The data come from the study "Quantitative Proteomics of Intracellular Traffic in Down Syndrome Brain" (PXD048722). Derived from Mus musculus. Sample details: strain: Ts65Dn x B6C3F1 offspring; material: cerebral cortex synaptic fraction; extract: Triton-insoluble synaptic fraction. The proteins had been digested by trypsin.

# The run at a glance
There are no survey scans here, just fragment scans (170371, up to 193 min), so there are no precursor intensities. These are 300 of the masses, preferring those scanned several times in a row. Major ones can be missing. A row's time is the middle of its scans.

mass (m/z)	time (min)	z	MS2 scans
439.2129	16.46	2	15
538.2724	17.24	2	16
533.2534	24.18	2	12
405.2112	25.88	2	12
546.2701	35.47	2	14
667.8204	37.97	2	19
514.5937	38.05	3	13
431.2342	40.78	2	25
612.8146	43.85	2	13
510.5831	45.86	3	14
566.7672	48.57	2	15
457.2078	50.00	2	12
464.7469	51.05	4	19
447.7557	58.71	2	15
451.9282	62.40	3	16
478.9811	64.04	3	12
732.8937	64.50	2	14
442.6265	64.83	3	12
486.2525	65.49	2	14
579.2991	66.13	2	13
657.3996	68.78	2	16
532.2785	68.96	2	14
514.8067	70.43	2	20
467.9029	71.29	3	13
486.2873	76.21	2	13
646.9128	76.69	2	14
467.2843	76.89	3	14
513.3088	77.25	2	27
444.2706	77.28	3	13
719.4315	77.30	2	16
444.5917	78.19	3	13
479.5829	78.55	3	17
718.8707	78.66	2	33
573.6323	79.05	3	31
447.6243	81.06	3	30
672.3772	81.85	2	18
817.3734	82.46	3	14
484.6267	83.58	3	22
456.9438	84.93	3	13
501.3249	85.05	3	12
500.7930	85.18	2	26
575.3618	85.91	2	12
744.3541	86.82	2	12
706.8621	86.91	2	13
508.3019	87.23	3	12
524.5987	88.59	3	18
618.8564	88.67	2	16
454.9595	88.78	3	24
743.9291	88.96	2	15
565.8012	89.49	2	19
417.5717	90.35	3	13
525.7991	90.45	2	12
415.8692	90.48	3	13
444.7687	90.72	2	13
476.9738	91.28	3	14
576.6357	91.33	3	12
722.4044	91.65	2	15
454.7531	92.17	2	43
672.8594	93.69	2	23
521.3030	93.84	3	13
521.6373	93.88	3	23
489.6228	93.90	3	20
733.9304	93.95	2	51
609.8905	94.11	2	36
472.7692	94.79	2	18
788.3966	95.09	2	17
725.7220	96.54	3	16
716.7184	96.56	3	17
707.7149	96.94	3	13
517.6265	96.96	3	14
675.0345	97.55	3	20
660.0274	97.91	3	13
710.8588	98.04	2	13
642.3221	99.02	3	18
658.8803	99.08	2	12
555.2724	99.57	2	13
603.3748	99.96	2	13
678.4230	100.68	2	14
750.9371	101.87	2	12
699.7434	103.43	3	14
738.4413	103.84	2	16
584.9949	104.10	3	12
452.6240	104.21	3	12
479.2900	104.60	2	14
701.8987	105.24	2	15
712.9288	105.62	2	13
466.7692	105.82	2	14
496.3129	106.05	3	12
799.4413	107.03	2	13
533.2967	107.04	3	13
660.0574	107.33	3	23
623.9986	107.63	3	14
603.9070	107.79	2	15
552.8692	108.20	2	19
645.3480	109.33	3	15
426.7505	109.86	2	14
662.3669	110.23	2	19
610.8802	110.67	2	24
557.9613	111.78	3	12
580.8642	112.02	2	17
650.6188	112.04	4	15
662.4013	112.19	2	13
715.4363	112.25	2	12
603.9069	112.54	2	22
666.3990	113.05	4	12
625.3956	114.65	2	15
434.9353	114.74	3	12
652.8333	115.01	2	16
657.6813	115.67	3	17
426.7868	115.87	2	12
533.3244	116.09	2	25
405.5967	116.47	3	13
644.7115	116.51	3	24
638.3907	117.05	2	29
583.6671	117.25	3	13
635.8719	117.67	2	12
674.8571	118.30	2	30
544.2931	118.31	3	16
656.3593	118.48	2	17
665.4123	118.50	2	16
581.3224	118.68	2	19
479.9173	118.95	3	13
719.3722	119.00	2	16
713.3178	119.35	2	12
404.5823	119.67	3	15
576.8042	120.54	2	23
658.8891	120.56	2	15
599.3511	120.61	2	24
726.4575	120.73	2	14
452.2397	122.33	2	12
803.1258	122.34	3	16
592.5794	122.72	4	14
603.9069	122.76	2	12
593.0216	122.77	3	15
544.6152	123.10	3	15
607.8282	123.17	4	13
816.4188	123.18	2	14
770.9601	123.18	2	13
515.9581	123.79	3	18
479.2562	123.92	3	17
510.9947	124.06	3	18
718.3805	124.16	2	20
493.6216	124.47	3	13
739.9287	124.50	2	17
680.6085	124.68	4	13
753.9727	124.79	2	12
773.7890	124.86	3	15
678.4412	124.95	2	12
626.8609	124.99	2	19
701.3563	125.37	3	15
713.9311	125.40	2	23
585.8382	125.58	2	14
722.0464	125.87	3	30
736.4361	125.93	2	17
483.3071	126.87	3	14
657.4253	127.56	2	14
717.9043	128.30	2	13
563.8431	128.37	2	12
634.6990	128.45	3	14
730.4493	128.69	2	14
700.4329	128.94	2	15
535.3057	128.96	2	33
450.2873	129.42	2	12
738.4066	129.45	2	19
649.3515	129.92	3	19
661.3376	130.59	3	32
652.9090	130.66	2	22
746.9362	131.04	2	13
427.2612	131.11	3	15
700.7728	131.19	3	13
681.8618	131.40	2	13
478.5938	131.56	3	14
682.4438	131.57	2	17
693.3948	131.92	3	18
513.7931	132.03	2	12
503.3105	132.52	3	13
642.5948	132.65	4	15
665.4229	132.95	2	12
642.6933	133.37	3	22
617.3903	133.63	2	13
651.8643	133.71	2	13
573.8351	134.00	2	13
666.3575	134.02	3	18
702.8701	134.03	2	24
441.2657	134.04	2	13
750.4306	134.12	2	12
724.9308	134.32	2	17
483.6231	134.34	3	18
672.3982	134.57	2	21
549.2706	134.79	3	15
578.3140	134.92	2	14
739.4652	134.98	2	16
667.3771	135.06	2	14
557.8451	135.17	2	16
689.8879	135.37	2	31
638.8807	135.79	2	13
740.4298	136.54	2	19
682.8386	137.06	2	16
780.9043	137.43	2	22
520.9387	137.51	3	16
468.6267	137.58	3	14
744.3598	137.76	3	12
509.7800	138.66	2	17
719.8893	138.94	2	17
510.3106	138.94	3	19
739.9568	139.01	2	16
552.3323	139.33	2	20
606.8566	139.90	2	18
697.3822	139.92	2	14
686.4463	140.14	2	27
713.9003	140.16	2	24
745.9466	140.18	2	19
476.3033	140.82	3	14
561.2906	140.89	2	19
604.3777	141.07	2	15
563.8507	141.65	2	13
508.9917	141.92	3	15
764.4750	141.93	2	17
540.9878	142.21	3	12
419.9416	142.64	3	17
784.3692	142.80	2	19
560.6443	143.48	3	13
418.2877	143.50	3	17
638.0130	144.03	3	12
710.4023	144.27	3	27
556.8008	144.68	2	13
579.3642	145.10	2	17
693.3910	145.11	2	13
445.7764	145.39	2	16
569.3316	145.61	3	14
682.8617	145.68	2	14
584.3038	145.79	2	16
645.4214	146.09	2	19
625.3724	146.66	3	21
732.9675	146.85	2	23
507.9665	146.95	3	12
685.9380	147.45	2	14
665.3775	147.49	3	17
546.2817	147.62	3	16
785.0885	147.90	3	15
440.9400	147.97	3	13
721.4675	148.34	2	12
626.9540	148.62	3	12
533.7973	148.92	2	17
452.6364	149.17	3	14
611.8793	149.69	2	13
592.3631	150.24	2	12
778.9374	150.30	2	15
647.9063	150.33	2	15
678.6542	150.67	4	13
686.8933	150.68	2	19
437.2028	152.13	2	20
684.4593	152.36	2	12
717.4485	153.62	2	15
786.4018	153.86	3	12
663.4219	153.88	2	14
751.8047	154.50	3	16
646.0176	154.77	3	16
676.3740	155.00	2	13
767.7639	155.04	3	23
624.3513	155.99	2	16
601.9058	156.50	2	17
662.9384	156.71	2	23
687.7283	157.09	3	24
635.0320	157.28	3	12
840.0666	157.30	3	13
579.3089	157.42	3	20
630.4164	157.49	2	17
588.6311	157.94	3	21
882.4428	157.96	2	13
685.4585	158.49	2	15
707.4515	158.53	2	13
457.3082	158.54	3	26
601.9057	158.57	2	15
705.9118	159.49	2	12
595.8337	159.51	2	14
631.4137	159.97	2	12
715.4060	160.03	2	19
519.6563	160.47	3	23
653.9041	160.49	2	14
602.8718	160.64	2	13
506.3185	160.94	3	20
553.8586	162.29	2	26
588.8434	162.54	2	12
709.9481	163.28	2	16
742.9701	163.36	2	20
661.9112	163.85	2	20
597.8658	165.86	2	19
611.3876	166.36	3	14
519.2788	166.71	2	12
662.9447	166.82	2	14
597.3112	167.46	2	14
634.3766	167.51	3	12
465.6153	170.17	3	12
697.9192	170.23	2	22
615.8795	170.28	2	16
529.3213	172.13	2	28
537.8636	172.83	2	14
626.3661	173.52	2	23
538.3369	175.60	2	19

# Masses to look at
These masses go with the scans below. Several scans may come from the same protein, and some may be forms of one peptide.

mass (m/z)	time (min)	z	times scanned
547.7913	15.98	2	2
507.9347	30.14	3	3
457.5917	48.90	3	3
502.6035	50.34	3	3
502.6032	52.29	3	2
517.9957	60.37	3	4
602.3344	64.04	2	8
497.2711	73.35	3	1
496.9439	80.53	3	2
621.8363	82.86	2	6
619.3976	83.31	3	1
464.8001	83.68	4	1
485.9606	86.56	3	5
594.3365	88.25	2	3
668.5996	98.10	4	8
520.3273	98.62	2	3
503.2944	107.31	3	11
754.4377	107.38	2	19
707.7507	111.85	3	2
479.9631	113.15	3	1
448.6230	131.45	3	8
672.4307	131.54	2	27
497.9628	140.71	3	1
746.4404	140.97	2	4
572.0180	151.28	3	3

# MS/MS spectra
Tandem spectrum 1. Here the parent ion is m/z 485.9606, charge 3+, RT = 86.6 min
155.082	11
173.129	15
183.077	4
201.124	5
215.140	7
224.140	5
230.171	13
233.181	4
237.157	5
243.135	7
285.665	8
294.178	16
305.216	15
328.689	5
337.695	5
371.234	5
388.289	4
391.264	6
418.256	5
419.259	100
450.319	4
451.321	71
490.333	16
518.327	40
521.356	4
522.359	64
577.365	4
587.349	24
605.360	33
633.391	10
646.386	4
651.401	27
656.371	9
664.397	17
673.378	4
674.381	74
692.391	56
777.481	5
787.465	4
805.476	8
First choice: [+304.2071]-NVSSLEAK[+304.2071]
Estimated probability: 99%
Protein: Amphiphysin (Amph, Q7TQF7)
What each peak is:
155.082	11	?
173.129	15	internal SL-CO
183.077	4	?
201.124	5	internal SL
215.140	7	internal LE-CO
224.140	5	?
230.171	13	?
233.181	4	?
237.157	5	?
243.135	7	internal LE
285.665	8	?
294.178	16	?
305.216	15	intact tag
328.689	5	?
337.695	5	?
371.234	5	?
388.289	4	?
391.264	6	a1
418.256	5	?
419.259	100	b1
450.319	4	?
451.321	71	y1
490.333	16	a2
518.327	40	b2
521.356	4	?
522.359	64	y2
577.365	4	a3
587.349	24	b3-H2O
605.360	33	b3
633.391	10	y3-H2O
646.386	4	?
651.401	27	y3
656.371	9	?
664.397	17	a4
673.378	4	?
674.381	74	b4-H2O
692.391	56	b4
777.481	5	a5
787.465	4	b5-H2O
805.476	8	b5

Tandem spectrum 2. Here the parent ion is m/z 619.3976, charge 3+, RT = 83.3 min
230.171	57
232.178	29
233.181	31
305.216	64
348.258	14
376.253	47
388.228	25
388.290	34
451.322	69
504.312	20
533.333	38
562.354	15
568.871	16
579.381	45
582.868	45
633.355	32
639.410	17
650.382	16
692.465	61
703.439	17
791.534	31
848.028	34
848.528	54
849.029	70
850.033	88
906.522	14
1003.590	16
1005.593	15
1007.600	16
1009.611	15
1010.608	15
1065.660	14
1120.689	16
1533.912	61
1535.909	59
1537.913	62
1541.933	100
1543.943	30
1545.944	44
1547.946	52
First choice: [+304.2071]-AQEK[+304.2071]VLQK[+304.2071]
Estimated probability: 99%
Protein: Amphiphysin (Amph, Q7TQF7) (or a close relative)
What each peak is:
230.171	57	?
232.178	29	?
233.181	31	?
305.216	64	intact tag
348.258	14	a1
376.253	47	b1
388.228	25	?
388.290	34	?
451.322	69	y1
504.312	20	b2
533.333	38	b4++
562.354	15	y2-NH3
568.871	16	?
579.381	45	y2
582.868	45	b5++
633.355	32	b3
639.410	17	b6++
650.382	16	?
692.465	61	y3
703.439	17	b7++
791.534	31	y4
848.028	34	?
848.528	54	?
849.029	70	?
850.033	88	?
906.522	14	?
1003.590	16	?
1005.593	15	?
1007.600	16	?
1009.611	15	?
1010.608	15	?
1065.660	14	b4
1120.689	16	?
1533.912	61	?
1535.909	59	?
1537.913	62	?
1541.933	100	?
1543.943	30	?
1545.944	44	?
1547.946	52	?

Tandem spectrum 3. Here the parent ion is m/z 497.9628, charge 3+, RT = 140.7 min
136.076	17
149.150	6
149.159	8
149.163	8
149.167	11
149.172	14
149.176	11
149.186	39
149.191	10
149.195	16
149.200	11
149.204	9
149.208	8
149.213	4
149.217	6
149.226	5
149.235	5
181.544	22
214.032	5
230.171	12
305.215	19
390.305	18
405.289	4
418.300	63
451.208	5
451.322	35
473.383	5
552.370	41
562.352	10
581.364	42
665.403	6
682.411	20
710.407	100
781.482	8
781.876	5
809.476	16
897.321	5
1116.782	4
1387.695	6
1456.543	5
First choice: [+304.2071]-LYEVMTK[+304.2071]
Estimated probability: 98%
Protein: Amphiphysin (Amph, Q7TQF7)
What each peak is:
136.076	17	imm(Y)
149.150	6	?
149.159	8	?
149.163	8	?
149.167	11	?
149.172	14	?
149.176	11	?
149.186	39	?
149.191	10	?
149.195	16	?
149.200	11	?
149.204	9	?
149.208	8	?
149.213	4	?
149.217	6	?
149.226	5	?
149.235	5	?
181.544	22	?
214.032	5	?
230.171	12	?
305.215	19	intact tag
390.305	18	a1
405.289	4	?
418.300	63	b1
451.208	5	?
451.322	35	y1
473.383	5	?
552.370	41	y2
562.352	10	?
581.364	42	b2
665.403	6	y3-H2O
682.411	20	a3
710.407	100	b3
781.482	8	a4
781.876	5	?
809.476	16	b4
897.321	5	?
1116.782	4	?
1387.695	6	?
1456.543	5	?

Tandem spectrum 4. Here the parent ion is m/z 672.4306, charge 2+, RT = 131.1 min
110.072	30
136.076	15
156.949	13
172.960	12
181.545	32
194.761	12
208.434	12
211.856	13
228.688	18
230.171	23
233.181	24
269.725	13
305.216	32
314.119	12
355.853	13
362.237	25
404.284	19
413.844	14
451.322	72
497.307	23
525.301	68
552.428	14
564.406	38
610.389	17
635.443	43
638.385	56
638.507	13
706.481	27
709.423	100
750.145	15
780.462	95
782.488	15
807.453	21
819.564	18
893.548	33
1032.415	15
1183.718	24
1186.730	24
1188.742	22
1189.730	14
First choice: [+304.2071]-GYLAAIK[+304.2071]
Estimated probability: 99%
Protein: Amphiphysin (Amph, Q7TQF7)
What each peak is:
110.072	30	?
136.076	15	imm(Y)
156.949	13	?
172.960	12	?
181.545	32	?
194.761	12	?
208.434	12	?
211.856	13	?
228.688	18	?
230.171	23	?
233.181	24	?
269.725	13	?
305.216	32	intact tag
314.119	12	?
355.853	13	?
362.237	25	b1
404.284	19	?
413.844	14	?
451.322	72	y1
497.307	23	a2
525.301	68	b2
552.428	14	?
564.406	38	y2
610.389	17	a3
635.443	43	y3
638.385	56	b3
638.507	13	?
706.481	27	y4
709.423	100	b4
750.145	15	?
780.462	95	b5
782.488	15	?
807.453	21	?
819.564	18	y5
893.548	33	b6
1032.415	15	?
1183.718	24	?
1186.730	24	?
1188.742	22	?
1189.730	14	?

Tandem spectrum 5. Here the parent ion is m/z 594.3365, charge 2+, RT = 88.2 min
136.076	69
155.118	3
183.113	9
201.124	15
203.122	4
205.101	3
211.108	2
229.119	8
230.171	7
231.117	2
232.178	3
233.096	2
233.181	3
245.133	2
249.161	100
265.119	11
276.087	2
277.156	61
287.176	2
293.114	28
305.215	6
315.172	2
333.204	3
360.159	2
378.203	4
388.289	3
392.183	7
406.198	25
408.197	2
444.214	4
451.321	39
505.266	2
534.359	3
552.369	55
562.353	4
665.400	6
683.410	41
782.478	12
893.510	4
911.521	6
Relative to scan 3, this peptide measures about 304.21 Da lighter. Recurring here: that scan's y1 and y2. Shifted by that mass: that scan's b2 to 277.156, b3 to 406.198, b4 to 505.266.
First choice: LYEVMTK[+304.2071]
Estimated probability: 99%
Protein: Amphiphysin (Amph, Q7TQF7)
What each peak is:
136.076	69	imm(Y)
155.118	3	?
183.113	9	?
201.124	15	internal EV-CO
203.122	4	internal VM-CO
205.101	3	internal MT-CO
211.108	2	internal EV-H2O
229.119	8	internal EV
230.171	7	?
231.117	2	internal VM
232.178	3	?
233.096	2	internal MT
233.181	3	?
245.133	2	?
249.161	100	a2
265.119	11	internal YE-CO
276.087	2	?
277.156	61	b2
287.176	2	?
293.114	28	internal YE
305.215	6	intact tag
315.172	2	?
333.204	3	?
360.159	2	internal EVM
378.203	4	a3
388.289	3	?
392.183	7	internal YEV
406.198	25	b3
408.197	2	?
444.214	4	?
451.321	39	y1
505.266	2	b4
534.359	3	y2-H2O
552.369	55	y2
562.353	4	?
665.400	6	y3-H2O
683.410	41	y3
782.478	12	y4
893.510	4	y5-H2O
911.521	6	y5

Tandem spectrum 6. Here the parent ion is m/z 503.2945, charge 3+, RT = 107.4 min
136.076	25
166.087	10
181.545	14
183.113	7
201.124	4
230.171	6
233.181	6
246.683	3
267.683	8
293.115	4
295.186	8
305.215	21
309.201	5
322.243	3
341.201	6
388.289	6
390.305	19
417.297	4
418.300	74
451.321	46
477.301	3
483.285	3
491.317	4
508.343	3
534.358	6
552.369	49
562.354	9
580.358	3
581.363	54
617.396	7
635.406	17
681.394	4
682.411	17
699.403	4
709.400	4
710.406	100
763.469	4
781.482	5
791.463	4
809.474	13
Relative to scan 3, the neutral mass is about 16.00 Da heavier. Shared peaks include scan 3's b1, b2, b3, b4, y1 and y2.
First choice: [+304.2071]-LYEVM[+15.9949]TK[+304.2071]
Estimated probability: 99%
Protein: Amphiphysin (Amph, Q7TQF7)
What each peak is:
136.076	25	imm(Y)
166.087	10	?
181.545	14	?
183.113	7	?
201.124	4	?
230.171	6	?
233.181	6	?
246.683	3	?
267.683	8	y2-H2O++
293.115	4	internal YE
295.186	8	?
305.215	21	intact tag
309.201	5	?
322.243	3	?
341.201	6	y3-H2O++
388.289	6	?
390.305	19	a1
417.297	4	?
418.300	74	b1
451.321	46	y1
477.301	3	?
483.285	3	?
491.317	4	?
508.343	3	?
534.358	6	y2-H2O
552.369	49	y2
562.354	9	?
580.358	3	?
581.363	54	b2
617.396	7	?
635.406	17	y3-CH4SO
681.394	4	y3-H2O
682.411	17	a3
699.403	4	y3
709.400	4	?
710.406	100	b3
763.469	4	?
781.482	5	a4
791.463	4	b4-H2O
809.474	13	b4

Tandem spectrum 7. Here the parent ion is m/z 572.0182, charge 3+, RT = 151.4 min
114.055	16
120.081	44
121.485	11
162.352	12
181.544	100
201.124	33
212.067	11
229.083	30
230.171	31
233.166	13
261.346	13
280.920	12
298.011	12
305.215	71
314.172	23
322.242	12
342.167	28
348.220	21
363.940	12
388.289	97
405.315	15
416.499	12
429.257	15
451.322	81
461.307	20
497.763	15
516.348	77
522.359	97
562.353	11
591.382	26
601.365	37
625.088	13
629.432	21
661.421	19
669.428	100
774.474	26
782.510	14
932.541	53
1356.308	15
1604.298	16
First choice: [+42.0106]-ADIK[+304.2071]TGIFAK[+304.2071]
Estimated probability: 99%
Protein: Amphiphysin (Amph, Q7TQF7)
What each peak is:
114.055	16	b1
120.081	44	imm(F)
121.485	11	?
162.352	12	?
181.544	100	?
201.124	33	?
212.067	11	?
229.083	30	b2
230.171	31	?
233.166	13	?
261.346	13	?
280.920	12	?
298.011	12	?
305.215	71	intact tag
314.172	23	a3
322.242	12	?
342.167	28	b3
348.220	21	?
363.940	12	?
388.289	97	?
405.315	15	?
416.499	12	?
429.257	15	b5-H2O++
451.322	81	y1
461.307	20	?
497.763	15	?
516.348	77	?
522.359	97	y2
562.353	11	?
591.382	26	internal K[+304.2071]TG
601.365	37	?
625.088	13	?
629.432	21	?
661.421	19	internal DIK[+304.2071]
669.428	100	y3
774.474	26	b4
782.510	14	y4
932.541	53	b6
1356.308	15	?
1604.298	16	?

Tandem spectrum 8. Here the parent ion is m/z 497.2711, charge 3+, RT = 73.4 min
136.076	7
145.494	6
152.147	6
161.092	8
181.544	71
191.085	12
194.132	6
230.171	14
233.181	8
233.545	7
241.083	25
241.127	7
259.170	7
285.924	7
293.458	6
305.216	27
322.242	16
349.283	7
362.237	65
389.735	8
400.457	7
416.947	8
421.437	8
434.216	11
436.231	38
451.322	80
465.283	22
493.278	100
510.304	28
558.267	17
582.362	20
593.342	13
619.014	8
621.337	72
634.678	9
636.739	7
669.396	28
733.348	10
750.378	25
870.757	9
First choice: [+304.2071]-GMQEASMK[+304.2071]
Estimated probability: 99%
Protein: Amphiphysin (Amph, Q7TQF7)
What each peak is:
136.076	7	?
145.494	6	?
152.147	6	?
161.092	8	?
181.544	71	?
191.085	12	?
194.132	6	?
230.171	14	?
233.181	8	?
233.545	7	?
241.083	25	?
241.127	7	?
259.170	7	?
285.924	7	?
293.458	6	?
305.216	27	intact tag
322.242	16	?
349.283	7	?
362.237	65	b1
389.735	8	?
400.457	7	?
416.947	8	?
421.437	8	?
434.216	11	?
436.231	38	?
451.322	80	y1
465.283	22	a2
493.278	100	b2
510.304	28	?
558.267	17	?
582.362	20	y2
593.342	13	a3
619.014	8	?
621.337	72	b3
634.678	9	?
636.739	7	?
669.396	28	y3
733.348	10	b4-NH3
750.378	25	b4
870.757	9	?

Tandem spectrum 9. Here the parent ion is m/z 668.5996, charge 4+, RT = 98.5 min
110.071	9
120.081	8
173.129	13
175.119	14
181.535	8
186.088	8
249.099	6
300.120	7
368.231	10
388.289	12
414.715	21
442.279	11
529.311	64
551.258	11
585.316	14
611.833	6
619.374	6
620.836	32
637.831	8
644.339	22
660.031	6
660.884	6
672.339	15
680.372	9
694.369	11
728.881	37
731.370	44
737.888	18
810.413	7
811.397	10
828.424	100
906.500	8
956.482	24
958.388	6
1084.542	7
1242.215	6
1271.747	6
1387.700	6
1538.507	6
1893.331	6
First choice: LGDQHADK[+304.2071]AFSIQGAPSDSGPLR
Estimated probability: 99%
Protein: Amphiphysin (Amph, Q7TQF7)
What each peak is:
110.071	9	imm(H)
120.081	8	imm(F)
173.129	13	?
175.119	14	y1
181.535	8	?
186.088	8	internal QG
249.099	6	?
300.120	7	internal PSD
368.231	10	y3-NH3
388.289	12	?
414.715	21	y8++
442.279	11	y4
529.311	64	y5
551.258	11	b5
585.316	14	b8++
611.833	6	b9-H2O++
619.374	6	internal ADK[+304.2071]
620.836	32	b9++
637.831	8	?
644.339	22	y6
660.031	6	?
660.884	6	?
672.339	15	?
680.372	9	?
694.369	11	b10++
728.881	37	b11-H2O++
731.370	44	y7
737.888	18	b11++
810.413	7	y8-H2O
811.397	10	y8-NH3
828.424	100	y8
906.500	8	?
956.482	24	y10
958.388	6	?
1084.542	7	y11
1242.215	6	?
1271.747	6	?
1387.700	6	?
1538.507	6	?
1893.331	6	?

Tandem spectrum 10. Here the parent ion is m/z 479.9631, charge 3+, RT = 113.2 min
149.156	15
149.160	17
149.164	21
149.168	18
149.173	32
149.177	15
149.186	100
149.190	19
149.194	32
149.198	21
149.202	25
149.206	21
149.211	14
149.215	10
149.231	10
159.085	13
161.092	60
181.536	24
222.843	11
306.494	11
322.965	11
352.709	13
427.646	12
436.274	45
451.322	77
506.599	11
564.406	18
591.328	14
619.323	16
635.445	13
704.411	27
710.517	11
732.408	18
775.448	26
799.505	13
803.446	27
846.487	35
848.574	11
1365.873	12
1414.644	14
Against scan 4, this peptide measures about 94.02 Da heavier. Shared peaks include that scan's y1, y2 and y3. Moved by the same mass: scan 4's b2 to 619.323 (b5 here), b3 to 732.408 (b6 here), b4 to 803.446 (b7 here).
First choice: ELRGYLAAIK[+304.2071]
Estimated probability: 99%
Protein: Amphiphysin (Amph, Q7TQF7)
What each peak is:
149.156	15	?
149.160	17	?
149.164	21	?
149.168	18	?
149.173	32	?
149.177	15	?
149.186	100	?
149.190	19	?
149.194	32	?
149.198	21	?
149.202	25	?
149.206	21	?
149.211	14	?
149.215	10	?
149.231	10	?
159.085	13	?
161.092	60	?
181.536	24	?
222.843	11	?
306.494	11	?
322.965	11	?
352.709	13	?
427.646	12	?
436.274	45	?
451.322	77	y1
506.599	11	?
564.406	18	y2
591.328	14	a5
619.323	16	b5
635.445	13	y3
704.411	27	a6
710.517	11	?
732.408	18	b6
775.448	26	a7
799.505	13	?
803.446	27	b7
846.487	35	?
848.574	11	?
1365.873	12	?
1414.644	14	?

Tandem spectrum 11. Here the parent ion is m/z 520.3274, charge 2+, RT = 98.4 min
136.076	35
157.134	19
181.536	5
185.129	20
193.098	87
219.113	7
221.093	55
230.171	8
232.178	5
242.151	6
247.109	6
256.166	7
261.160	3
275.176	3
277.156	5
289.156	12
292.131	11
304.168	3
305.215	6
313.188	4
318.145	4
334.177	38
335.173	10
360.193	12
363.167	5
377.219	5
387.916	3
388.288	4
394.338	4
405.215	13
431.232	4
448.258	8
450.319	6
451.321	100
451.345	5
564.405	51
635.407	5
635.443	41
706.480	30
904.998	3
Relative to scan 4, the neutral mass is about 304.21 Da lighter. The peaks in common include that scan's y1, y2, y3 and y4. Moved by the same mass: scan 4's b2 to 221.093, b3 to 334.177, b4 to 405.215.
First choice: GYLAAIK[+304.2071]
Estimated probability: 95%
Protein: Amphiphysin (Amph, Q7TQF7)
What each peak is:
136.076	35	imm(Y)
157.134	19	internal LA-CO
181.536	5	?
185.129	20	internal LA
193.098	87	a2
219.113	7	?
221.093	55	b2
230.171	8	?
232.178	5	?
242.151	6	?
247.109	6	?
256.166	7	internal LAA
261.160	3	?
275.176	3	?
277.156	5	internal YL
289.156	12	?
292.131	11	?
304.168	3	?
305.215	6	intact tag
313.188	4	?
318.145	4	?
334.177	38	b3
335.173	10	?
360.193	12	?
363.167	5	?
377.219	5	a4
387.916	3	?
388.288	4	?
394.338	4	?
405.215	13	b4
431.232	4	?
448.258	8	?
450.319	6	?
451.321	100	y1
451.345	5	?
564.405	51	y2
635.407	5	?
635.443	41	y3
706.480	30	y4
904.998	3	?

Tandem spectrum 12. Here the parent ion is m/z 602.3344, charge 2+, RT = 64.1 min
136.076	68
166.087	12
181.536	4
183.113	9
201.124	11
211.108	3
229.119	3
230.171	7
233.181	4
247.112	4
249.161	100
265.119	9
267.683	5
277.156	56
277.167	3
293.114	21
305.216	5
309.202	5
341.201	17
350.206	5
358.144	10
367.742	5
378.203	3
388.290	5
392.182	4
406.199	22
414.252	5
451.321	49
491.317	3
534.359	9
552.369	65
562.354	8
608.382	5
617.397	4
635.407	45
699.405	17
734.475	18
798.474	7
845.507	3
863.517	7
Against scan 6, the neutral mass is about 304.21 Da lighter. The peaks in common include scan 6's y1, y2 and y3. Shifted by that mass: scan 6's b2 to 277.156, b3 to 406.199.
First choice: LYEVM[+15.9949]TK[+304.2071]
Estimated probability: 99%
Protein: Amphiphysin (Amph, Q7TQF7)
What each peak is:
136.076	68	imm(Y)
166.087	12	?
181.536	4	?
183.113	9	?
201.124	11	internal EV-CO
211.108	3	internal EV-H2O
229.119	3	internal EV
230.171	7	?
233.181	4	?
247.112	4	internal VM[+15.9949]
249.161	100	a2
265.119	9	internal YE-CO
267.683	5	?
277.156	56	b2
277.167	3	?
293.114	21	internal YE
305.216	5	intact tag
309.202	5	?
341.201	17	?
350.206	5	?
358.144	10	?
367.742	5	?
378.203	3	a3
388.290	5	?
392.182	4	internal YEV
406.199	22	b3
414.252	5	?
451.321	49	y1
491.317	3	?
534.359	9	y2-H2O
552.369	65	y2
562.354	8	?
608.382	5	?
617.397	4	?
635.407	45	y3-CH4SO
699.405	17	y3
734.475	18	y4-CH4SO
798.474	7	y4
845.507	3	?
863.517	7	y5-CH4SO

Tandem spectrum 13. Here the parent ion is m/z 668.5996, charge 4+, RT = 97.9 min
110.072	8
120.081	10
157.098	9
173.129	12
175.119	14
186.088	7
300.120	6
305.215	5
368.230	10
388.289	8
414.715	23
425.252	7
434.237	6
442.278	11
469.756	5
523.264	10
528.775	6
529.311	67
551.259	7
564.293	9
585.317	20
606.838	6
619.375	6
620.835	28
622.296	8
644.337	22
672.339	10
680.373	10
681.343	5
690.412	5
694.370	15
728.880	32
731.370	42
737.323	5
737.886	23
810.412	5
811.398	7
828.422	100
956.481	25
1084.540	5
The same precursor as scan 9. Recurring here: scan 9's y4, y5, y6, y7, y8, y8++, y10 and y11.
First choice: LGDQHADK[+304.2071]AFSIQGAPSDSGPLR
Estimated probability: 99%
Protein: Amphiphysin (Amph, Q7TQF7)
What each peak is:
110.072	8	imm(H)
120.081	10	imm(F)
157.098	9	?
173.129	12	?
175.119	14	y1
186.088	7	internal QG
300.120	6	internal PSD
305.215	5	intact tag
368.230	10	y3-NH3
388.289	8	?
414.715	23	y8++
425.252	7	y4-NH3
434.237	6	?
442.278	11	y4
469.756	5	?
523.264	10	a5
528.775	6	?
529.311	67	y5
551.259	7	b5
564.293	9	?
585.317	20	b8++
606.838	6	?
619.375	6	internal ADK[+304.2071]
620.835	28	b9++
622.296	8	b6
644.337	22	y6
672.339	10	?
680.373	10	?
681.343	5	?
690.412	5	internal ADK[+304.2071]A
694.370	15	b10++
728.880	32	b11-H2O++
731.370	42	y7
737.323	5	b7
737.886	23	b11++
810.412	5	y8-H2O
811.398	7	y8-NH3
828.422	100	y8
956.481	25	y10
1084.540	5	y11

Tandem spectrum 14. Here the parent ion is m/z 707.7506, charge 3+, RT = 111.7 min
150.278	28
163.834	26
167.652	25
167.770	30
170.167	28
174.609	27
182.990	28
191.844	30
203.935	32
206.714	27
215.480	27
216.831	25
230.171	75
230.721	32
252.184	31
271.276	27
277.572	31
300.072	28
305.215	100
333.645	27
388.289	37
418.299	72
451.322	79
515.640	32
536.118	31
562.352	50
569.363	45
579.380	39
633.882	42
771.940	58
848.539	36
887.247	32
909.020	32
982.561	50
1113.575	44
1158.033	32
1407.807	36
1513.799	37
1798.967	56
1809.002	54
First choice: [+304.2071]-ISK[+304.2071]AEEEFQK[+304.2071]
Estimated probability: 99%
Protein: Amphiphysin (Amph, Q7TQF7)
What each peak is:
150.278	28	?
163.834	26	?
167.652	25	?
167.770	30	?
170.167	28	?
174.609	27	?
182.990	28	?
191.844	30	?
203.935	32	?
206.714	27	?
215.480	27	?
216.831	25	?
230.171	75	?
230.721	32	?
252.184	31	?
271.276	27	?
277.572	31	?
300.072	28	?
305.215	100	intact tag
333.645	27	?
388.289	37	?
418.299	72	b1
451.322	79	y1
515.640	32	?
536.118	31	?
562.352	50	y2-NH3
569.363	45	b5++
579.380	39	y2
633.882	42	b6++
771.940	58	b8++
848.539	36	?
887.247	32	?
909.020	32	?
982.561	50	?
1113.575	44	y6
1158.033	32	?
1407.807	36	?
1513.799	37	?
1798.967	56	?
1809.002	54	?

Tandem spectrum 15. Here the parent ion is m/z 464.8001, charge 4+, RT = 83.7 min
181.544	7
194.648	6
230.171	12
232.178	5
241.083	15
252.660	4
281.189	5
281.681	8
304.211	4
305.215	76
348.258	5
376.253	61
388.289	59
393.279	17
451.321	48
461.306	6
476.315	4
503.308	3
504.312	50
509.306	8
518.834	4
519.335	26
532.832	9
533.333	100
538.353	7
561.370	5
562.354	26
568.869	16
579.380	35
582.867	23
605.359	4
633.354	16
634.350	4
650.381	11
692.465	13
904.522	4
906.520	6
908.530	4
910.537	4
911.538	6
Same neutral mass as scan 2, in a different charge state and at about the same time. Recurring here: that scan's b1, b2, b3, b4++, b5++, y1, y2 and y3.
First choice: [+304.2071]-AQEK[+304.2071]VLQK[+304.2071]
Estimated probability: 99%
Protein: Amphiphysin (Amph, Q7TQF7) (or a close relative)
What each peak is:
181.544	7	?
194.648	6	?
230.171	12	?
232.178	5	?
241.083	15	?
252.660	4	?
281.189	5	?
281.681	8	y2-NH3++
304.211	4	?
305.215	76	intact tag
348.258	5	a1
376.253	61	b1
388.289	59	?
393.279	17	?
451.321	48	y1
461.306	6	?
476.315	4	a2
503.308	3	?
504.312	50	b2
509.306	8	?
518.834	4	?
519.335	26	?
532.832	9	?
533.333	100	b4++
538.353	7	?
561.370	5	y2-H2O
562.354	26	y2-NH3
568.869	16	?
579.380	35	y2
582.867	23	b5++
605.359	4	a3
633.354	16	b3
634.350	4	?
650.381	11	?
692.465	13	y3
904.522	4	?
906.520	6	?
908.530	4	?
910.537	4	?
911.538	6	?

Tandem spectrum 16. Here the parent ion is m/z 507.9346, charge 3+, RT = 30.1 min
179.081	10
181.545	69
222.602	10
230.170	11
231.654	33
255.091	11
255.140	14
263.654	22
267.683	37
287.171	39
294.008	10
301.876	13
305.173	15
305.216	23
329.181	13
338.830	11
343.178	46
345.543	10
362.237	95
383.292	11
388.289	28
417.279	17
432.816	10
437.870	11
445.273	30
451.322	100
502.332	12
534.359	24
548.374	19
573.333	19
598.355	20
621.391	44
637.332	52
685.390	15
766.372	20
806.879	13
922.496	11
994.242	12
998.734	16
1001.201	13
First choice: [+304.2071]-GM[+15.9949]QEASM[+15.9949]K[+304.2071]
Estimated probability: 99%
Protein: Amphiphysin (Amph, Q7TQF7)
What each peak is:
179.081	10	?
181.545	69	?
222.602	10	?
230.170	11	?
231.654	33	?
255.091	11	?
255.140	14	?
263.654	22	?
267.683	37	?
287.171	39	?
294.008	10	?
301.876	13	?
305.173	15	?
305.216	23	intact tag
329.181	13	?
338.830	11	?
343.178	46	?
345.543	10	?
362.237	95	b1
383.292	11	?
388.289	28	?
417.279	17	?
432.816	10	?
437.870	11	?
445.273	30	b2-CH4SO
451.322	100	y1
502.332	12	?
534.359	24	y2-CH4SO
548.374	19	?
573.333	19	b3-CH4SO
598.355	20	y2
621.391	44	y3-CH4SO
637.332	52	b3
685.390	15	y3
766.372	20	b4
806.879	13	?
922.496	11	?
994.242	12	?
998.734	16	?
1001.201	13	?

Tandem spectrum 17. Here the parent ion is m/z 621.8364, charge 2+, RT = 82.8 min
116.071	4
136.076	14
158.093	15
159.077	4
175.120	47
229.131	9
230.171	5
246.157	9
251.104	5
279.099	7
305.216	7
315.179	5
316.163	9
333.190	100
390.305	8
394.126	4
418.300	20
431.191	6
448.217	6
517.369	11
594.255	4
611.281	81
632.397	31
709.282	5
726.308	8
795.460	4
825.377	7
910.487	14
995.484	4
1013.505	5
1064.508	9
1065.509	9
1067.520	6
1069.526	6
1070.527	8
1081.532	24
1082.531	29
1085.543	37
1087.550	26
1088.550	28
First choice: [+304.2071]-LVDYDSAR
Estimated probability: 99%
Protein: Amphiphysin (Amph, Q7TQF7) (or a close relative)
What each peak is:
116.071	4	?
136.076	14	imm(Y)
158.093	15	y1-NH3
159.077	4	internal SA
175.120	47	y1
229.131	9	y2-NH3
230.171	5	?
246.157	9	y2
251.104	5	internal DY-CO
279.099	7	internal DY
305.216	7	intact tag
315.179	5	y3-H2O
316.163	9	y3-NH3
333.190	100	y3
390.305	8	a1
394.126	4	internal DYD
418.300	20	b1
431.191	6	y4-NH3
448.217	6	y4
517.369	11	b2
594.255	4	y5-NH3
611.281	81	y5
632.397	31	b3
709.282	5	y6-NH3
726.308	8	y6
795.460	4	b4
825.377	7	y7
910.487	14	b5
995.484	4	?
1013.505	5	?
1064.508	9	?
1065.509	9	?
1067.520	6	?
1069.526	6	?
1070.527	8	?
1081.532	24	?
1082.531	29	?
1085.543	37	?
1087.550	26	?
1088.550	28	?

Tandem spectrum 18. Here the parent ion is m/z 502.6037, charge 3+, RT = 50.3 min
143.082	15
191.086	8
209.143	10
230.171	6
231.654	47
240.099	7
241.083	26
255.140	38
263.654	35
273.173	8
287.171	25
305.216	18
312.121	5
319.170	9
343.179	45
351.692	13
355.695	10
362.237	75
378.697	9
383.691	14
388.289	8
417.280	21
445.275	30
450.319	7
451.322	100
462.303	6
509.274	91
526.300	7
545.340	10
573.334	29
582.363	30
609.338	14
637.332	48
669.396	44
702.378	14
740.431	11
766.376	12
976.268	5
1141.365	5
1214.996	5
Relative to scan 16, the neutral mass is about 15.99 Da lighter. Recurring here: scan 16's b1, b3, b4 and y1. Moved by the same mass: scan 16's y2 to 582.363, y3 to 669.396.
First choice: [+304.2071]-GM[+15.9949]QEASMK[+304.2071]
Estimated probability: 99%
Protein: Amphiphysin (Amph, Q7TQF7)
What each peak is:
143.082	15	?
191.086	8	?
209.143	10	?
230.171	6	?
231.654	47	?
240.099	7	?
241.083	26	?
255.140	38	?
263.654	35	?
273.173	8	?
287.171	25	?
305.216	18	intact tag
312.121	5	?
319.170	9	?
343.179	45	?
351.692	13	?
355.695	10	?
362.237	75	b1
378.697	9	?
383.691	14	?
388.289	8	?
417.280	21	?
445.275	30	b2-CH4SO
450.319	7	?
451.322	100	y1
462.303	6	?
509.274	91	b2
526.300	7	?
545.340	10	?
573.334	29	b3-CH4SO
582.363	30	y2
609.338	14	a3
637.332	48	b3
669.396	44	y3
702.378	14	b4-CH4SO
740.431	11	y4
766.376	12	b4
976.268	5	?
1141.365	5	?
1214.996	5	?

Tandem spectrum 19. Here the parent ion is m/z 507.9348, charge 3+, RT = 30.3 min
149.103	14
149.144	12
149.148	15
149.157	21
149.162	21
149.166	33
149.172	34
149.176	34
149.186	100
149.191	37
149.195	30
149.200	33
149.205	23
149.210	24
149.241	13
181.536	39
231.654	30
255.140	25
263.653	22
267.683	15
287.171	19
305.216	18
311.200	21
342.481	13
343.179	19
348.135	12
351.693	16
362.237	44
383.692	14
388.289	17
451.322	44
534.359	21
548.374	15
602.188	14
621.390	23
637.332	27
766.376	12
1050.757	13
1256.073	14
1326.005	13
The same precursor as scan 16 and at about the same time. Shared peaks include scan 16's b1, b3, b4 and y1.
First choice: [+304.2071]-GM[+15.9949]QEASM[+15.9949]K[+304.2071]
Estimated probability: 90%
Protein: Amphiphysin (Amph, Q7TQF7)
What each peak is:
149.103	14	?
149.144	12	?
149.148	15	?
149.157	21	?
149.162	21	?
149.166	33	?
149.172	34	?
149.176	34	?
149.186	100	?
149.191	37	?
149.195	30	?
149.200	33	?
149.205	23	?
149.210	24	?
149.241	13	?
181.536	39	?
231.654	30	?
255.140	25	?
263.653	22	?
267.683	15	?
287.171	19	?
305.216	18	intact tag
311.200	21	?
342.481	13	?
343.179	19	?
348.135	12	?
351.693	16	?
362.237	44	b1
383.692	14	?
388.289	17	?
451.322	44	y1
534.359	21	y2-CH4SO
548.374	15	?
602.188	14	?
621.390	23	y3-CH4SO
637.332	27	b3
766.376	12	b4
1050.757	13	?
1256.073	14	?
1326.005	13	?

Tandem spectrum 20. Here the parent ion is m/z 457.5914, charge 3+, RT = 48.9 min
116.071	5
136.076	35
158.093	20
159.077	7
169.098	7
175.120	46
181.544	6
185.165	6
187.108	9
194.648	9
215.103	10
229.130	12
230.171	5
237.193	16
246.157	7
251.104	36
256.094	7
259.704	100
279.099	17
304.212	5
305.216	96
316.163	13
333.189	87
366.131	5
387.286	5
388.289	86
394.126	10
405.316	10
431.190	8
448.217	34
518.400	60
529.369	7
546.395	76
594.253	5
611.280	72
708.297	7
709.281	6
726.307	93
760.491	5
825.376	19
Compared with scan 17, the neutral mass is about 128.09 Da heavier. Recurring here: that scan's y1, y2, y3, y4, y5, y6 and y7. Moved by the same mass: scan 17's b1 to 546.395 (b2 here), b3 to 760.491 (b4 here).
First choice: [+304.2071]-KLVDYDSAR
Estimated probability: 95%
Protein: Amphiphysin (Amph, Q7TQF7) (or a close relative)
What each peak is:
116.071	5	?
136.076	35	imm(Y)
158.093	20	y1-NH3
159.077	7	internal SA
169.098	7	?
175.120	46	y1
181.544	6	?
185.165	6	?
187.108	9	internal VD-CO
194.648	9	?
215.103	10	internal VD
229.130	12	y2-NH3
230.171	5	?
237.193	16	?
246.157	7	y2
251.104	36	internal DY-CO
256.094	7	?
259.704	100	?
279.099	17	internal DY
304.212	5	?
305.216	96	intact tag
316.163	13	y3-NH3
333.189	87	y3
366.131	5	internal YDS
387.286	5	?
388.289	86	?
394.126	10	internal DYD
405.316	10	a1
431.190	8	y4-NH3
448.217	34	y4
518.400	60	a2
529.369	7	b2-NH3
546.395	76	b2
594.253	5	y5-NH3
611.280	72	y5
708.297	7	y6-H2O
709.281	6	y6-NH3
726.307	93	y6
760.491	5	b4
825.376	19	y7

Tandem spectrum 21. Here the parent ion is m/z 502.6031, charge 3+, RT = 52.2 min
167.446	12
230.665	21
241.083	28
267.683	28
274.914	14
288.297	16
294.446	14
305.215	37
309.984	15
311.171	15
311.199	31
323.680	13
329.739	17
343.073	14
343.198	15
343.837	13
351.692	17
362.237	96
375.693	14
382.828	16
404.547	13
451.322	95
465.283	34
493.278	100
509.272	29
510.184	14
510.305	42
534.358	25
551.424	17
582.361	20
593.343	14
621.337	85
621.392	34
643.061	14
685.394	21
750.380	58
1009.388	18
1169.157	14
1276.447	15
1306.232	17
Relative to scan 16, the neutral mass is about 15.99 Da lighter. Shared peaks include scan 16's b1, y1 and y3. Shifted by that mass: scan 16's b3 to 621.337, b4 to 750.380.
First choice: [+304.2071]-GMQEASM[+15.9949]K[+304.2071]
Estimated probability: 99%
Protein: Amphiphysin (Amph, Q7TQF7)
What each peak is:
167.446	12	?
230.665	21	?
241.083	28	?
267.683	28	?
274.914	14	?
288.297	16	?
294.446	14	?
305.215	37	intact tag
309.984	15	?
311.171	15	?
311.199	31	y3-CH4SO++
323.680	13	?
329.739	17	?
343.073	14	?
343.198	15	y3++
343.837	13	?
351.692	17	?
362.237	96	b1
375.693	14	?
382.828	16	?
404.547	13	?
451.322	95	y1
465.283	34	a2
493.278	100	b2
509.272	29	?
510.184	14	?
510.305	42	?
534.358	25	y2-CH4SO
551.424	17	?
582.361	20	?
593.343	14	a3
621.337	85	b3
621.392	34	y3-CH4SO
643.061	14	?
685.394	21	y3
750.380	58	b4
1009.388	18	?
1169.157	14	?
1276.447	15	?
1306.232	17	?

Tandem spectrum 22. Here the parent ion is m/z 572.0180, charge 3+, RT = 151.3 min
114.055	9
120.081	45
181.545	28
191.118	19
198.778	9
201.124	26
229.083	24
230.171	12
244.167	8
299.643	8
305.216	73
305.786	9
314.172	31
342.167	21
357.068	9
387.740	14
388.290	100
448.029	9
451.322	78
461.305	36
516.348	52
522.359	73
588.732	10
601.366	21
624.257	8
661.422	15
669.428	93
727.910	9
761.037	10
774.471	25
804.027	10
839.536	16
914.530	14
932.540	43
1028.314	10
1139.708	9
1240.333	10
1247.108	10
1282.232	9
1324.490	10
Same precursor as scan 7 and at about the same time. Recurring here: scan 7's b1, b2, b3, b4, b6, y1, y2 and y3.
First choice: [+42.0106]-ADIK[+304.2071]TGIFAK[+304.2071]
Estimated probability: 99%
Protein: Amphiphysin (Amph, Q7TQF7)
What each peak is:
114.055	9	b1
120.081	45	imm(F)
181.545	28	?
191.118	19	?
198.778	9	?
201.124	26	?
229.083	24	b2
230.171	12	?
244.167	8	?
299.643	8	?
305.216	73	intact tag
305.786	9	?
314.172	31	a3
342.167	21	b3
357.068	9	?
387.740	14	b4++
388.290	100	?
448.029	9	?
451.322	78	y1
461.305	36	?
516.348	52	?
522.359	73	y2
588.732	10	?
601.366	21	?
624.257	8	?
661.422	15	internal DIK[+304.2071]
669.428	93	y3
727.910	9	?
761.037	10	?
774.471	25	b4
804.027	10	?
839.536	16	y5
914.530	14	b6-H2O
932.540	43	b6
1028.314	10	?
1139.708	9	?
1240.333	10	?
1247.108	10	?
1282.232	9	?
1324.490	10	?

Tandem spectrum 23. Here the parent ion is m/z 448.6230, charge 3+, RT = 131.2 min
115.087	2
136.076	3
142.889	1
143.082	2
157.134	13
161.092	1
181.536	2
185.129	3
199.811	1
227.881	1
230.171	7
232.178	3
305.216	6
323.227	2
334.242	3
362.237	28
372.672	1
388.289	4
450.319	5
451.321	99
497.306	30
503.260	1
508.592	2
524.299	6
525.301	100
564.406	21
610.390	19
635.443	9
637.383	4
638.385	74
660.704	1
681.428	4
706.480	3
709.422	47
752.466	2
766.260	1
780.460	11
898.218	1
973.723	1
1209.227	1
The same neutral mass as scan 4, at another charge and at about the same time. The peaks in common include scan 4's b2, b3, b4, b5, y1, y2, y3 and y4.
First choice: [+304.2071]-GYLAAIK[+304.2071]
Estimated probability: 99%
Protein: Amphiphysin (Amph, Q7TQF7)
What each peak is:
115.087	2	internal AA-CO
136.076	3	imm(Y)
142.889	1	?
143.082	2	internal AA
157.134	13	internal LA-CO
161.092	1	?
181.536	2	?
185.129	3	internal LA
199.811	1	?
227.881	1	?
230.171	7	?
232.178	3	?
305.216	6	intact tag
323.227	2	?
334.242	3	a1
362.237	28	b1
372.672	1	?
388.289	4	?
450.319	5	?
451.321	99	y1
497.306	30	a2
503.260	1	?
508.592	2	?
524.299	6	?
525.301	100	b2
564.406	21	y2
610.390	19	a3
635.443	9	y3
637.383	4	?
638.385	74	b3
660.704	1	?
681.428	4	a4
706.480	3	y4
709.422	47	b4
752.466	2	a5
766.260	1	?
780.460	11	b5
898.218	1	?
973.723	1	?
1209.227	1	?

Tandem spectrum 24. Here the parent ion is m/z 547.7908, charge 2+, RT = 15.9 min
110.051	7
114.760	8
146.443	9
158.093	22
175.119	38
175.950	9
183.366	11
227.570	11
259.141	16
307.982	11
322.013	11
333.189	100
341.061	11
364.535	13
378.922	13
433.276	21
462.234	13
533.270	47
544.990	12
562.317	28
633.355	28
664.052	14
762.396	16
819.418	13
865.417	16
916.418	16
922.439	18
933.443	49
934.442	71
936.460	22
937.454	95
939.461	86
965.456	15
First choice: [+304.2071]-QEAEGTR
Estimated probability: 99%
Protein: Amphiphysin (Amph, Q7TQF7)
What each peak is:
110.051	7	?
114.760	8	?
146.443	9	?
158.093	22	y1-NH3
175.119	38	y1
175.950	9	?
183.366	11	?
227.570	11	?
259.141	16	y2-NH3
307.982	11	?
322.013	11	?
333.189	100	y3
341.061	11	?
364.535	13	?
378.922	13	?
433.276	21	b1
462.234	13	y4
533.270	47	y5
544.990	12	?
562.317	28	b2
633.355	28	b3
664.052	14	?
762.396	16	b4
819.418	13	b5
865.417	16	?
916.418	16	?
922.439	18	?
933.443	49	?
934.442	71	?
936.460	22	?
937.454	95	?
939.461	86	?
965.456	15	?

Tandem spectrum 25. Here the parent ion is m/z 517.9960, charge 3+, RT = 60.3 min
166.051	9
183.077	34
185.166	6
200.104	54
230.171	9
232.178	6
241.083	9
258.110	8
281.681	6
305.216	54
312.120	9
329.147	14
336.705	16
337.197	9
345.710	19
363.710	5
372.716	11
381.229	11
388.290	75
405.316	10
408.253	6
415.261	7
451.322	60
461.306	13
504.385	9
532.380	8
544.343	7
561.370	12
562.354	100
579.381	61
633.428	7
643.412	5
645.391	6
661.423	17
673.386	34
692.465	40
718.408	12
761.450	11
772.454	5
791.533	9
Relative to scan 2, the neutral mass is about 304.20 Da lighter. Shared peaks include that scan's y1, y2, y3 and y4. Moved by the same mass, divided by the ion's charge: scan 2's b2 to 200.104, b3 to 329.147, b4 to 761.450, b4++ to 381.229.
First choice: AQEK[+304.2071]VLQK[+304.2071]
Estimated probability: 99%
Protein: Amphiphysin (Amph, Q7TQF7) (or a close relative)
What each peak is:
166.051	9	?
183.077	34	b2-NH3
185.166	6	?
200.104	54	b2
230.171	9	?
232.178	6	?
241.083	9	?
258.110	8	internal QE
281.681	6	y2-NH3++
305.216	54	intact tag
312.120	9	b3-NH3
329.147	14	b3
336.705	16	?
337.197	9	?
345.710	19	?
363.710	5	?
372.716	11	b4-NH3++
381.229	11	b4++
388.290	75	?
405.316	10	?
408.253	6	?
415.261	7	?
451.322	60	y1
461.306	13	?
504.385	9	internal K[+304.2071]V-CO
532.380	8	internal K[+304.2071]V
544.343	7	?
561.370	12	y2-H2O
562.354	100	y2-NH3
579.381	61	y2
633.428	7	?
643.412	5	internal EK[+304.2071]V-H2O
645.391	6	?
661.423	17	internal EK[+304.2071]V
673.386	34	?
692.465	40	y3
718.408	12	?
761.450	11	b4
772.454	5	?
791.533	9	y4

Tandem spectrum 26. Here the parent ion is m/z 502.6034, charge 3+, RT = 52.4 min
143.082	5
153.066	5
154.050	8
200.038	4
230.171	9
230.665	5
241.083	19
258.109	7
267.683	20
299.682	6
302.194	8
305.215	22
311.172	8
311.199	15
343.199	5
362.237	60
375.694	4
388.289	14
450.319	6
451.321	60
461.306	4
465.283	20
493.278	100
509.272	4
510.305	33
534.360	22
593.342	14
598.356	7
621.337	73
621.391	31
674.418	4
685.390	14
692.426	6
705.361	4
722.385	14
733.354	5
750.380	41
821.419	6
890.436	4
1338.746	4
The same precursor as scan 21 and at about the same time. The peaks in common include that scan's b1, b2, b3, b4, y1, y3 and y3++.
First choice: [+304.2071]-GMQEASM[+15.9949]K[+304.2071]
Estimated probability: 99%
Protein: Amphiphysin (Amph, Q7TQF7)
What each peak is:
143.082	5	?
153.066	5	?
154.050	8	?
200.038	4	?
230.171	9	?
230.665	5	?
241.083	19	?
258.109	7	internal QE
267.683	20	y2-CH4SO++
299.682	6	y2++
302.194	8	?
305.215	22	intact tag
311.172	8	?
311.199	15	y3-CH4SO++
343.199	5	y3++
362.237	60	b1
375.694	4	?
388.289	14	?
450.319	6	?
451.321	60	y1
461.306	4	?
465.283	20	a2
493.278	100	b2
509.272	4	?
510.305	33	?
534.360	22	y2-CH4SO
593.342	14	a3
598.356	7	y2
621.337	73	b3
621.391	31	y3-CH4SO
674.418	4	?
685.390	14	y3
692.426	6	y4-CH4SO
705.361	4	?
722.385	14	a4
733.354	5	b4-NH3
750.380	41	b4
821.419	6	b5
890.436	4	b6-H2O
1338.746	4	?

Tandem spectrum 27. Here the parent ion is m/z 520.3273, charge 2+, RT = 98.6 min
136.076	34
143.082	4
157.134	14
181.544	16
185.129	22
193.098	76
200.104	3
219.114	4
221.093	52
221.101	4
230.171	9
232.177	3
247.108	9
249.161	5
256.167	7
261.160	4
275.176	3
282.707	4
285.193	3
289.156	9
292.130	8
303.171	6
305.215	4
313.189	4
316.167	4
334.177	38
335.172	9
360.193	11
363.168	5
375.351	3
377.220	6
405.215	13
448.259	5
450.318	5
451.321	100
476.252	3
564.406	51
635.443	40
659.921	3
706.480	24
Same precursor as scan 11 and at about the same time. Shared peaks include that scan's b2, b3, b4, y1, y2, y3 and y4.
First choice: GYLAAIK[+304.2071]
Estimated probability: 95%
Protein: Amphiphysin (Amph, Q7TQF7)
What each peak is:
136.076	34	imm(Y)
143.082	4	internal AA
157.134	14	internal LA-CO
181.544	16	?
185.129	22	internal LA
193.098	76	a2
200.104	3	?
219.114	4	?
221.093	52	b2
221.101	4	?
230.171	9	?
232.177	3	?
247.108	9	?
249.161	5	?
256.167	7	internal LAA
261.160	4	?
275.176	3	?
282.707	4	?
285.193	3	?
289.156	9	?
292.130	8	?
303.171	6	?
305.215	4	intact tag
313.189	4	?
316.167	4	b3-H2O
334.177	38	b3
335.172	9	?
360.193	11	?
363.168	5	?
375.351	3	?
377.220	6	a4
405.215	13	b4
448.259	5	a5
450.318	5	?
451.321	100	y1
476.252	3	b5
564.406	51	y2
635.443	40	y3
659.921	3	?
706.480	24	y4

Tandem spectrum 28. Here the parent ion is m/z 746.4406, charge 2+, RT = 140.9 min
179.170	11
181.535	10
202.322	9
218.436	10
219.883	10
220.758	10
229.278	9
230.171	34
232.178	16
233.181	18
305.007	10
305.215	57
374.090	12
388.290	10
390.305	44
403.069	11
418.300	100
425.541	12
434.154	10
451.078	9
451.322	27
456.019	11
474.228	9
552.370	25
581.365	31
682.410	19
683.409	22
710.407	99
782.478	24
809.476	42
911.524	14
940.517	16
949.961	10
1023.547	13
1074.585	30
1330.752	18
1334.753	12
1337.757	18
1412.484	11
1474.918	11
The same neutral mass as scan 3, in a different charge state and at about the same time. Shared peaks include that scan's b1, b2, b3, b4, y1 and y2.
First choice: [+304.2071]-LYEVMTK[+304.2071]
Estimated probability: 99%
Protein: Amphiphysin (Amph, Q7TQF7)
What each peak is:
179.170	11	?
181.535	10	?
202.322	9	?
218.436	10	?
219.883	10	?
220.758	10	?
229.278	9	?
230.171	34	?
232.178	16	?
233.181	18	?
305.007	10	?
305.215	57	intact tag
374.090	12	?
388.290	10	?
390.305	44	a1
403.069	11	?
418.300	100	b1
425.541	12	?
434.154	10	?
451.078	9	?
451.322	27	y1
456.019	11	?
474.228	9	?
552.370	25	y2
581.365	31	b2
682.410	19	a3
683.409	22	y3
710.407	99	b3
782.478	24	y4
809.476	42	b4
911.524	14	y5
940.517	16	b5
949.961	10	?
1023.547	13	b6-H2O
1074.585	30	y6
1330.752	18	?
1334.753	12	?
1337.757	18	?
1412.484	11	?
1474.918	11	?

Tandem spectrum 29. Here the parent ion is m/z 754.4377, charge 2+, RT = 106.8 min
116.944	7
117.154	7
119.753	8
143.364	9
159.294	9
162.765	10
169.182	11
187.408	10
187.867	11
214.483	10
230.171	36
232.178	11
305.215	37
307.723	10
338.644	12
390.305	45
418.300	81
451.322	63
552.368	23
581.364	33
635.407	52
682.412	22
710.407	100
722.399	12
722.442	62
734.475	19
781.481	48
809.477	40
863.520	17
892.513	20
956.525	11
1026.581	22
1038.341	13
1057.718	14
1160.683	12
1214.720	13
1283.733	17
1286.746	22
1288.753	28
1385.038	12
The same neutral mass as scan 6, at another charge. Shared peaks include that scan's b1, b2, b3, b4, y1 and y2.
First choice: [+304.2071]-LYEVM[+15.9949]TK[+304.2071]
Estimated probability: 99%
Protein: Amphiphysin (Amph, Q7TQF7)
What each peak is:
116.944	7	?
117.154	7	?
119.753	8	?
143.364	9	?
159.294	9	?
162.765	10	?
169.182	11	?
187.408	10	?
187.867	11	?
214.483	10	?
230.171	36	?
232.178	11	?
305.215	37	intact tag
307.723	10	?
338.644	12	?
390.305	45	a1
418.300	81	b1
451.322	63	y1
552.368	23	y2
581.364	33	b2
635.407	52	y3-CH4SO
682.412	22	a3
710.407	100	b3
722.399	12	?
722.442	62	precursor-CH4SO++
734.475	19	y4-CH4SO
781.481	48	a4
809.477	40	b4
863.520	17	y5-CH4SO
892.513	20	b5-CH4SO
956.525	11	?
1026.581	22	y6-CH4SO
1038.341	13	?
1057.718	14	?
1160.683	12	?
1214.720	13	?
1283.733	17	?
1286.746	22	?
1288.753	28	?
1385.038	12	?

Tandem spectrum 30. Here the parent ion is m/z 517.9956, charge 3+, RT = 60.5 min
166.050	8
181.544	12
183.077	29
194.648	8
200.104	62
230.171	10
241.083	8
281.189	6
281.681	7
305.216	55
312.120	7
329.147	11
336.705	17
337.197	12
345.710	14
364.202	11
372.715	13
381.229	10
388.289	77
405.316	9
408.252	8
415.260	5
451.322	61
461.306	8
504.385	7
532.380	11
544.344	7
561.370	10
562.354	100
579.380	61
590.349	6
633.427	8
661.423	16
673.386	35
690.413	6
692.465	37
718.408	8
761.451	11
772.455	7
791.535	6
The same precursor as scan 25 and at about the same time. Shared peaks include that scan's b2, b3, b4, b4++, y1, y2, y3 and y4.
First choice: AQEK[+304.2071]VLQK[+304.2071]
Estimated probability: 99%
Protein: Amphiphysin (Amph, Q7TQF7) (or a close relative)
What each peak is:
166.050	8	?
181.544	12	?
183.077	29	b2-NH3
194.648	8	?
200.104	62	b2
230.171	10	?
241.083	8	?
281.189	6	?
281.681	7	y2-NH3++
305.216	55	intact tag
312.120	7	b3-NH3
329.147	11	b3
336.705	17	?
337.197	12	?
345.710	14	?
364.202	11	?
372.715	13	b4-NH3++
381.229	10	b4++
388.289	77	?
405.316	9	?
408.252	8	?
415.260	5	?
451.322	61	y1
461.306	8	?
504.385	7	internal K[+304.2071]V-CO
532.380	11	internal K[+304.2071]V
544.344	7	?
561.370	10	y2-H2O
562.354	100	y2-NH3
579.380	61	y2
590.349	6	?
633.427	8	?
661.423	16	internal EK[+304.2071]V
673.386	35	?
690.413	6	internal QEK[+304.2071]
692.465	37	y3
718.408	8	?
761.451	11	b4
772.455	7	?
791.535	6	y4

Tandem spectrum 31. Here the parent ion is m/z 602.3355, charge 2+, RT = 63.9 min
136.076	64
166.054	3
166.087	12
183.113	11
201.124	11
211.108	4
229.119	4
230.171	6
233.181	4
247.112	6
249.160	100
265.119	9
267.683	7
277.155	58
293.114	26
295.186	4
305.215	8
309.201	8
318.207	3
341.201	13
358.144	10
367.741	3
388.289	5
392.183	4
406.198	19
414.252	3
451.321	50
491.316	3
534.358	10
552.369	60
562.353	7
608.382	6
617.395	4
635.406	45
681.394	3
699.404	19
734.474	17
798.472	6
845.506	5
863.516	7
The same precursor as scan 12 and at about the same time. Shared peaks include that scan's b2, b3, y1, y2, y3 and y4.
First choice: LYEVM[+15.9949]TK[+304.2071]
Estimated probability: 99%
Protein: Amphiphysin (Amph, Q7TQF7)
What each peak is:
136.076	64	imm(Y)
166.054	3	?
166.087	12	?
183.113	11	?
201.124	11	internal EV-CO
211.108	4	internal EV-H2O
229.119	4	internal EV
230.171	6	?
233.181	4	?
247.112	6	internal VM[+15.9949]
249.160	100	a2
265.119	9	internal YE-CO
267.683	7	?
277.155	58	b2
293.114	26	internal YE
295.186	4	?
305.215	8	intact tag
309.201	8	?
318.207	3	?
341.201	13	?
358.144	10	?
367.741	3	?
388.289	5	?
392.183	4	internal YEV
406.198	19	b3
414.252	3	?
451.321	50	y1
491.316	3	?
534.358	10	y2-H2O
552.369	60	y2
562.353	7	?
608.382	6	?
617.395	4	?
635.406	45	y3-CH4SO
681.394	3	y3-H2O
699.404	19	y3
734.474	17	y4-CH4SO
798.472	6	y4
845.506	5	?
863.516	7	y5-CH4SO

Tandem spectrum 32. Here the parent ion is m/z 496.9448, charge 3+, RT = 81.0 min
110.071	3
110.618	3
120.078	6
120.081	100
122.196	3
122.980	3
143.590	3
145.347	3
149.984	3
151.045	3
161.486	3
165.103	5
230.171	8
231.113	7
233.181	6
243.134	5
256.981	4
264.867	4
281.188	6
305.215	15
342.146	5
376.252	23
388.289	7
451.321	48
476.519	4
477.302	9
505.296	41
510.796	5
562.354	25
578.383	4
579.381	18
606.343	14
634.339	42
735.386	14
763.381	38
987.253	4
First choice: [+304.2071]-AEEEFQK[+304.2071]
Estimated probability: 99%
Protein: Amphiphysin (Amph, Q7TQF7) (or a close relative)
What each peak is:
110.071	3	?
110.618	3	?
120.078	6	?
120.081	100	imm(F)
122.196	3	?
122.980	3	?
143.590	3	?
145.347	3	?
149.984	3	?
151.045	3	?
161.486	3	?
165.103	5	?
230.171	8	?
231.113	7	?
233.181	6	?
243.134	5	?
256.981	4	?
264.867	4	?
281.188	6	?
305.215	15	intact tag
342.146	5	?
376.252	23	b1
388.289	7	?
451.321	48	y1
476.519	4	?
477.302	9	a2
505.296	41	b2
510.796	5	?
562.354	25	y2-NH3
578.383	4	?
579.381	18	y2
606.343	14	a3
634.339	42	b3
735.386	14	a4
763.381	38	b4
987.253	4	?

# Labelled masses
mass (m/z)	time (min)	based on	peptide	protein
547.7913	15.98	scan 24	[+304.2071]-QEAEGTR	Amph
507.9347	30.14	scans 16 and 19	[+304.2071]-GM[+15.9949]QEASM[+15.9949]K[+304.2071]	Amph
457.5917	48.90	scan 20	[+304.2071]-KLVDYDSAR	Amph (or a close relative)
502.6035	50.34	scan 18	[+304.2071]-GM[+15.9949]QEASMK[+304.2071]	Amph
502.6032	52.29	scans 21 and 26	[+304.2071]-GMQEASM[+15.9949]K[+304.2071]	Amph
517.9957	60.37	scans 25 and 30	AQEK[+304.2071]VLQK[+304.2071]	Amph (or a close relative)
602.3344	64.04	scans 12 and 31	LYEVM[+15.9949]TK[+304.2071]	Amph
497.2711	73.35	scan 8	[+304.2071]-GMQEASMK[+304.2071]	Amph
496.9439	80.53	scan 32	[+304.2071]-AEEEFQK[+304.2071]	Amph (or a close relative)
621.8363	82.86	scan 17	[+304.2071]-LVDYDSAR	Amph (or a close relative)
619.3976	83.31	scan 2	[+304.2071]-AQEK[+304.2071]VLQK[+304.2071]	Amph (or a close relative)
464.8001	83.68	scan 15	[+304.2071]-AQEK[+304.2071]VLQK[+304.2071]	Amph (or a close relative)
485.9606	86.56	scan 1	[+304.2071]-NVSSLEAK[+304.2071]	Amph
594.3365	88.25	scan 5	LYEVMTK[+304.2071]	Amph
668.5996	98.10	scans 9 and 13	LGDQHADK[+304.2071]AFSIQGAPSDSGPLR	Amph
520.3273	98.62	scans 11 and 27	GYLAAIK[+304.2071]	Amph
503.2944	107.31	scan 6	[+304.2071]-LYEVM[+15.9949]TK[+304.2071]	Amph
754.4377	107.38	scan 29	[+304.2071]-LYEVM[+15.9949]TK[+304.2071]	Amph
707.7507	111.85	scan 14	[+304.2071]-ISK[+304.2071]AEEEFQK[+304.2071]	Amph
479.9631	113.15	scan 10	ELRGYLAAIK[+304.2071]	Amph
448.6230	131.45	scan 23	[+304.2071]-GYLAAIK[+304.2071]	Amph
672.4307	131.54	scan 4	[+304.2071]-GYLAAIK[+304.2071]	Amph
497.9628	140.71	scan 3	[+304.2071]-LYEVMTK[+304.2071]	Amph
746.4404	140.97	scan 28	[+304.2071]-LYEVMTK[+304.2071]	Amph
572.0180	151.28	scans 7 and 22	[+42.0106]-ADIK[+304.2071]TGIFAK[+304.2071]	Amph

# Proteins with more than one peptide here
- Scans 1, 2, 3, 4, 5, 6, 7, 8, 9, 10, 11, 12, 13, 14, 15, 16, 17, 18, 19, 20, 21, 22, 23, 24, 25, 26, 27, 28, 29, 30, 31 and 32: 13 peptides of Amphiphysin (Amph, Q7TQF7). These scans cover residues 2-11, 20-27, 49-55, 59-76, 141-149, 166-175, 208-215 and 227-256 of its 686 residues. 4 of the peptides could also come from a close relative.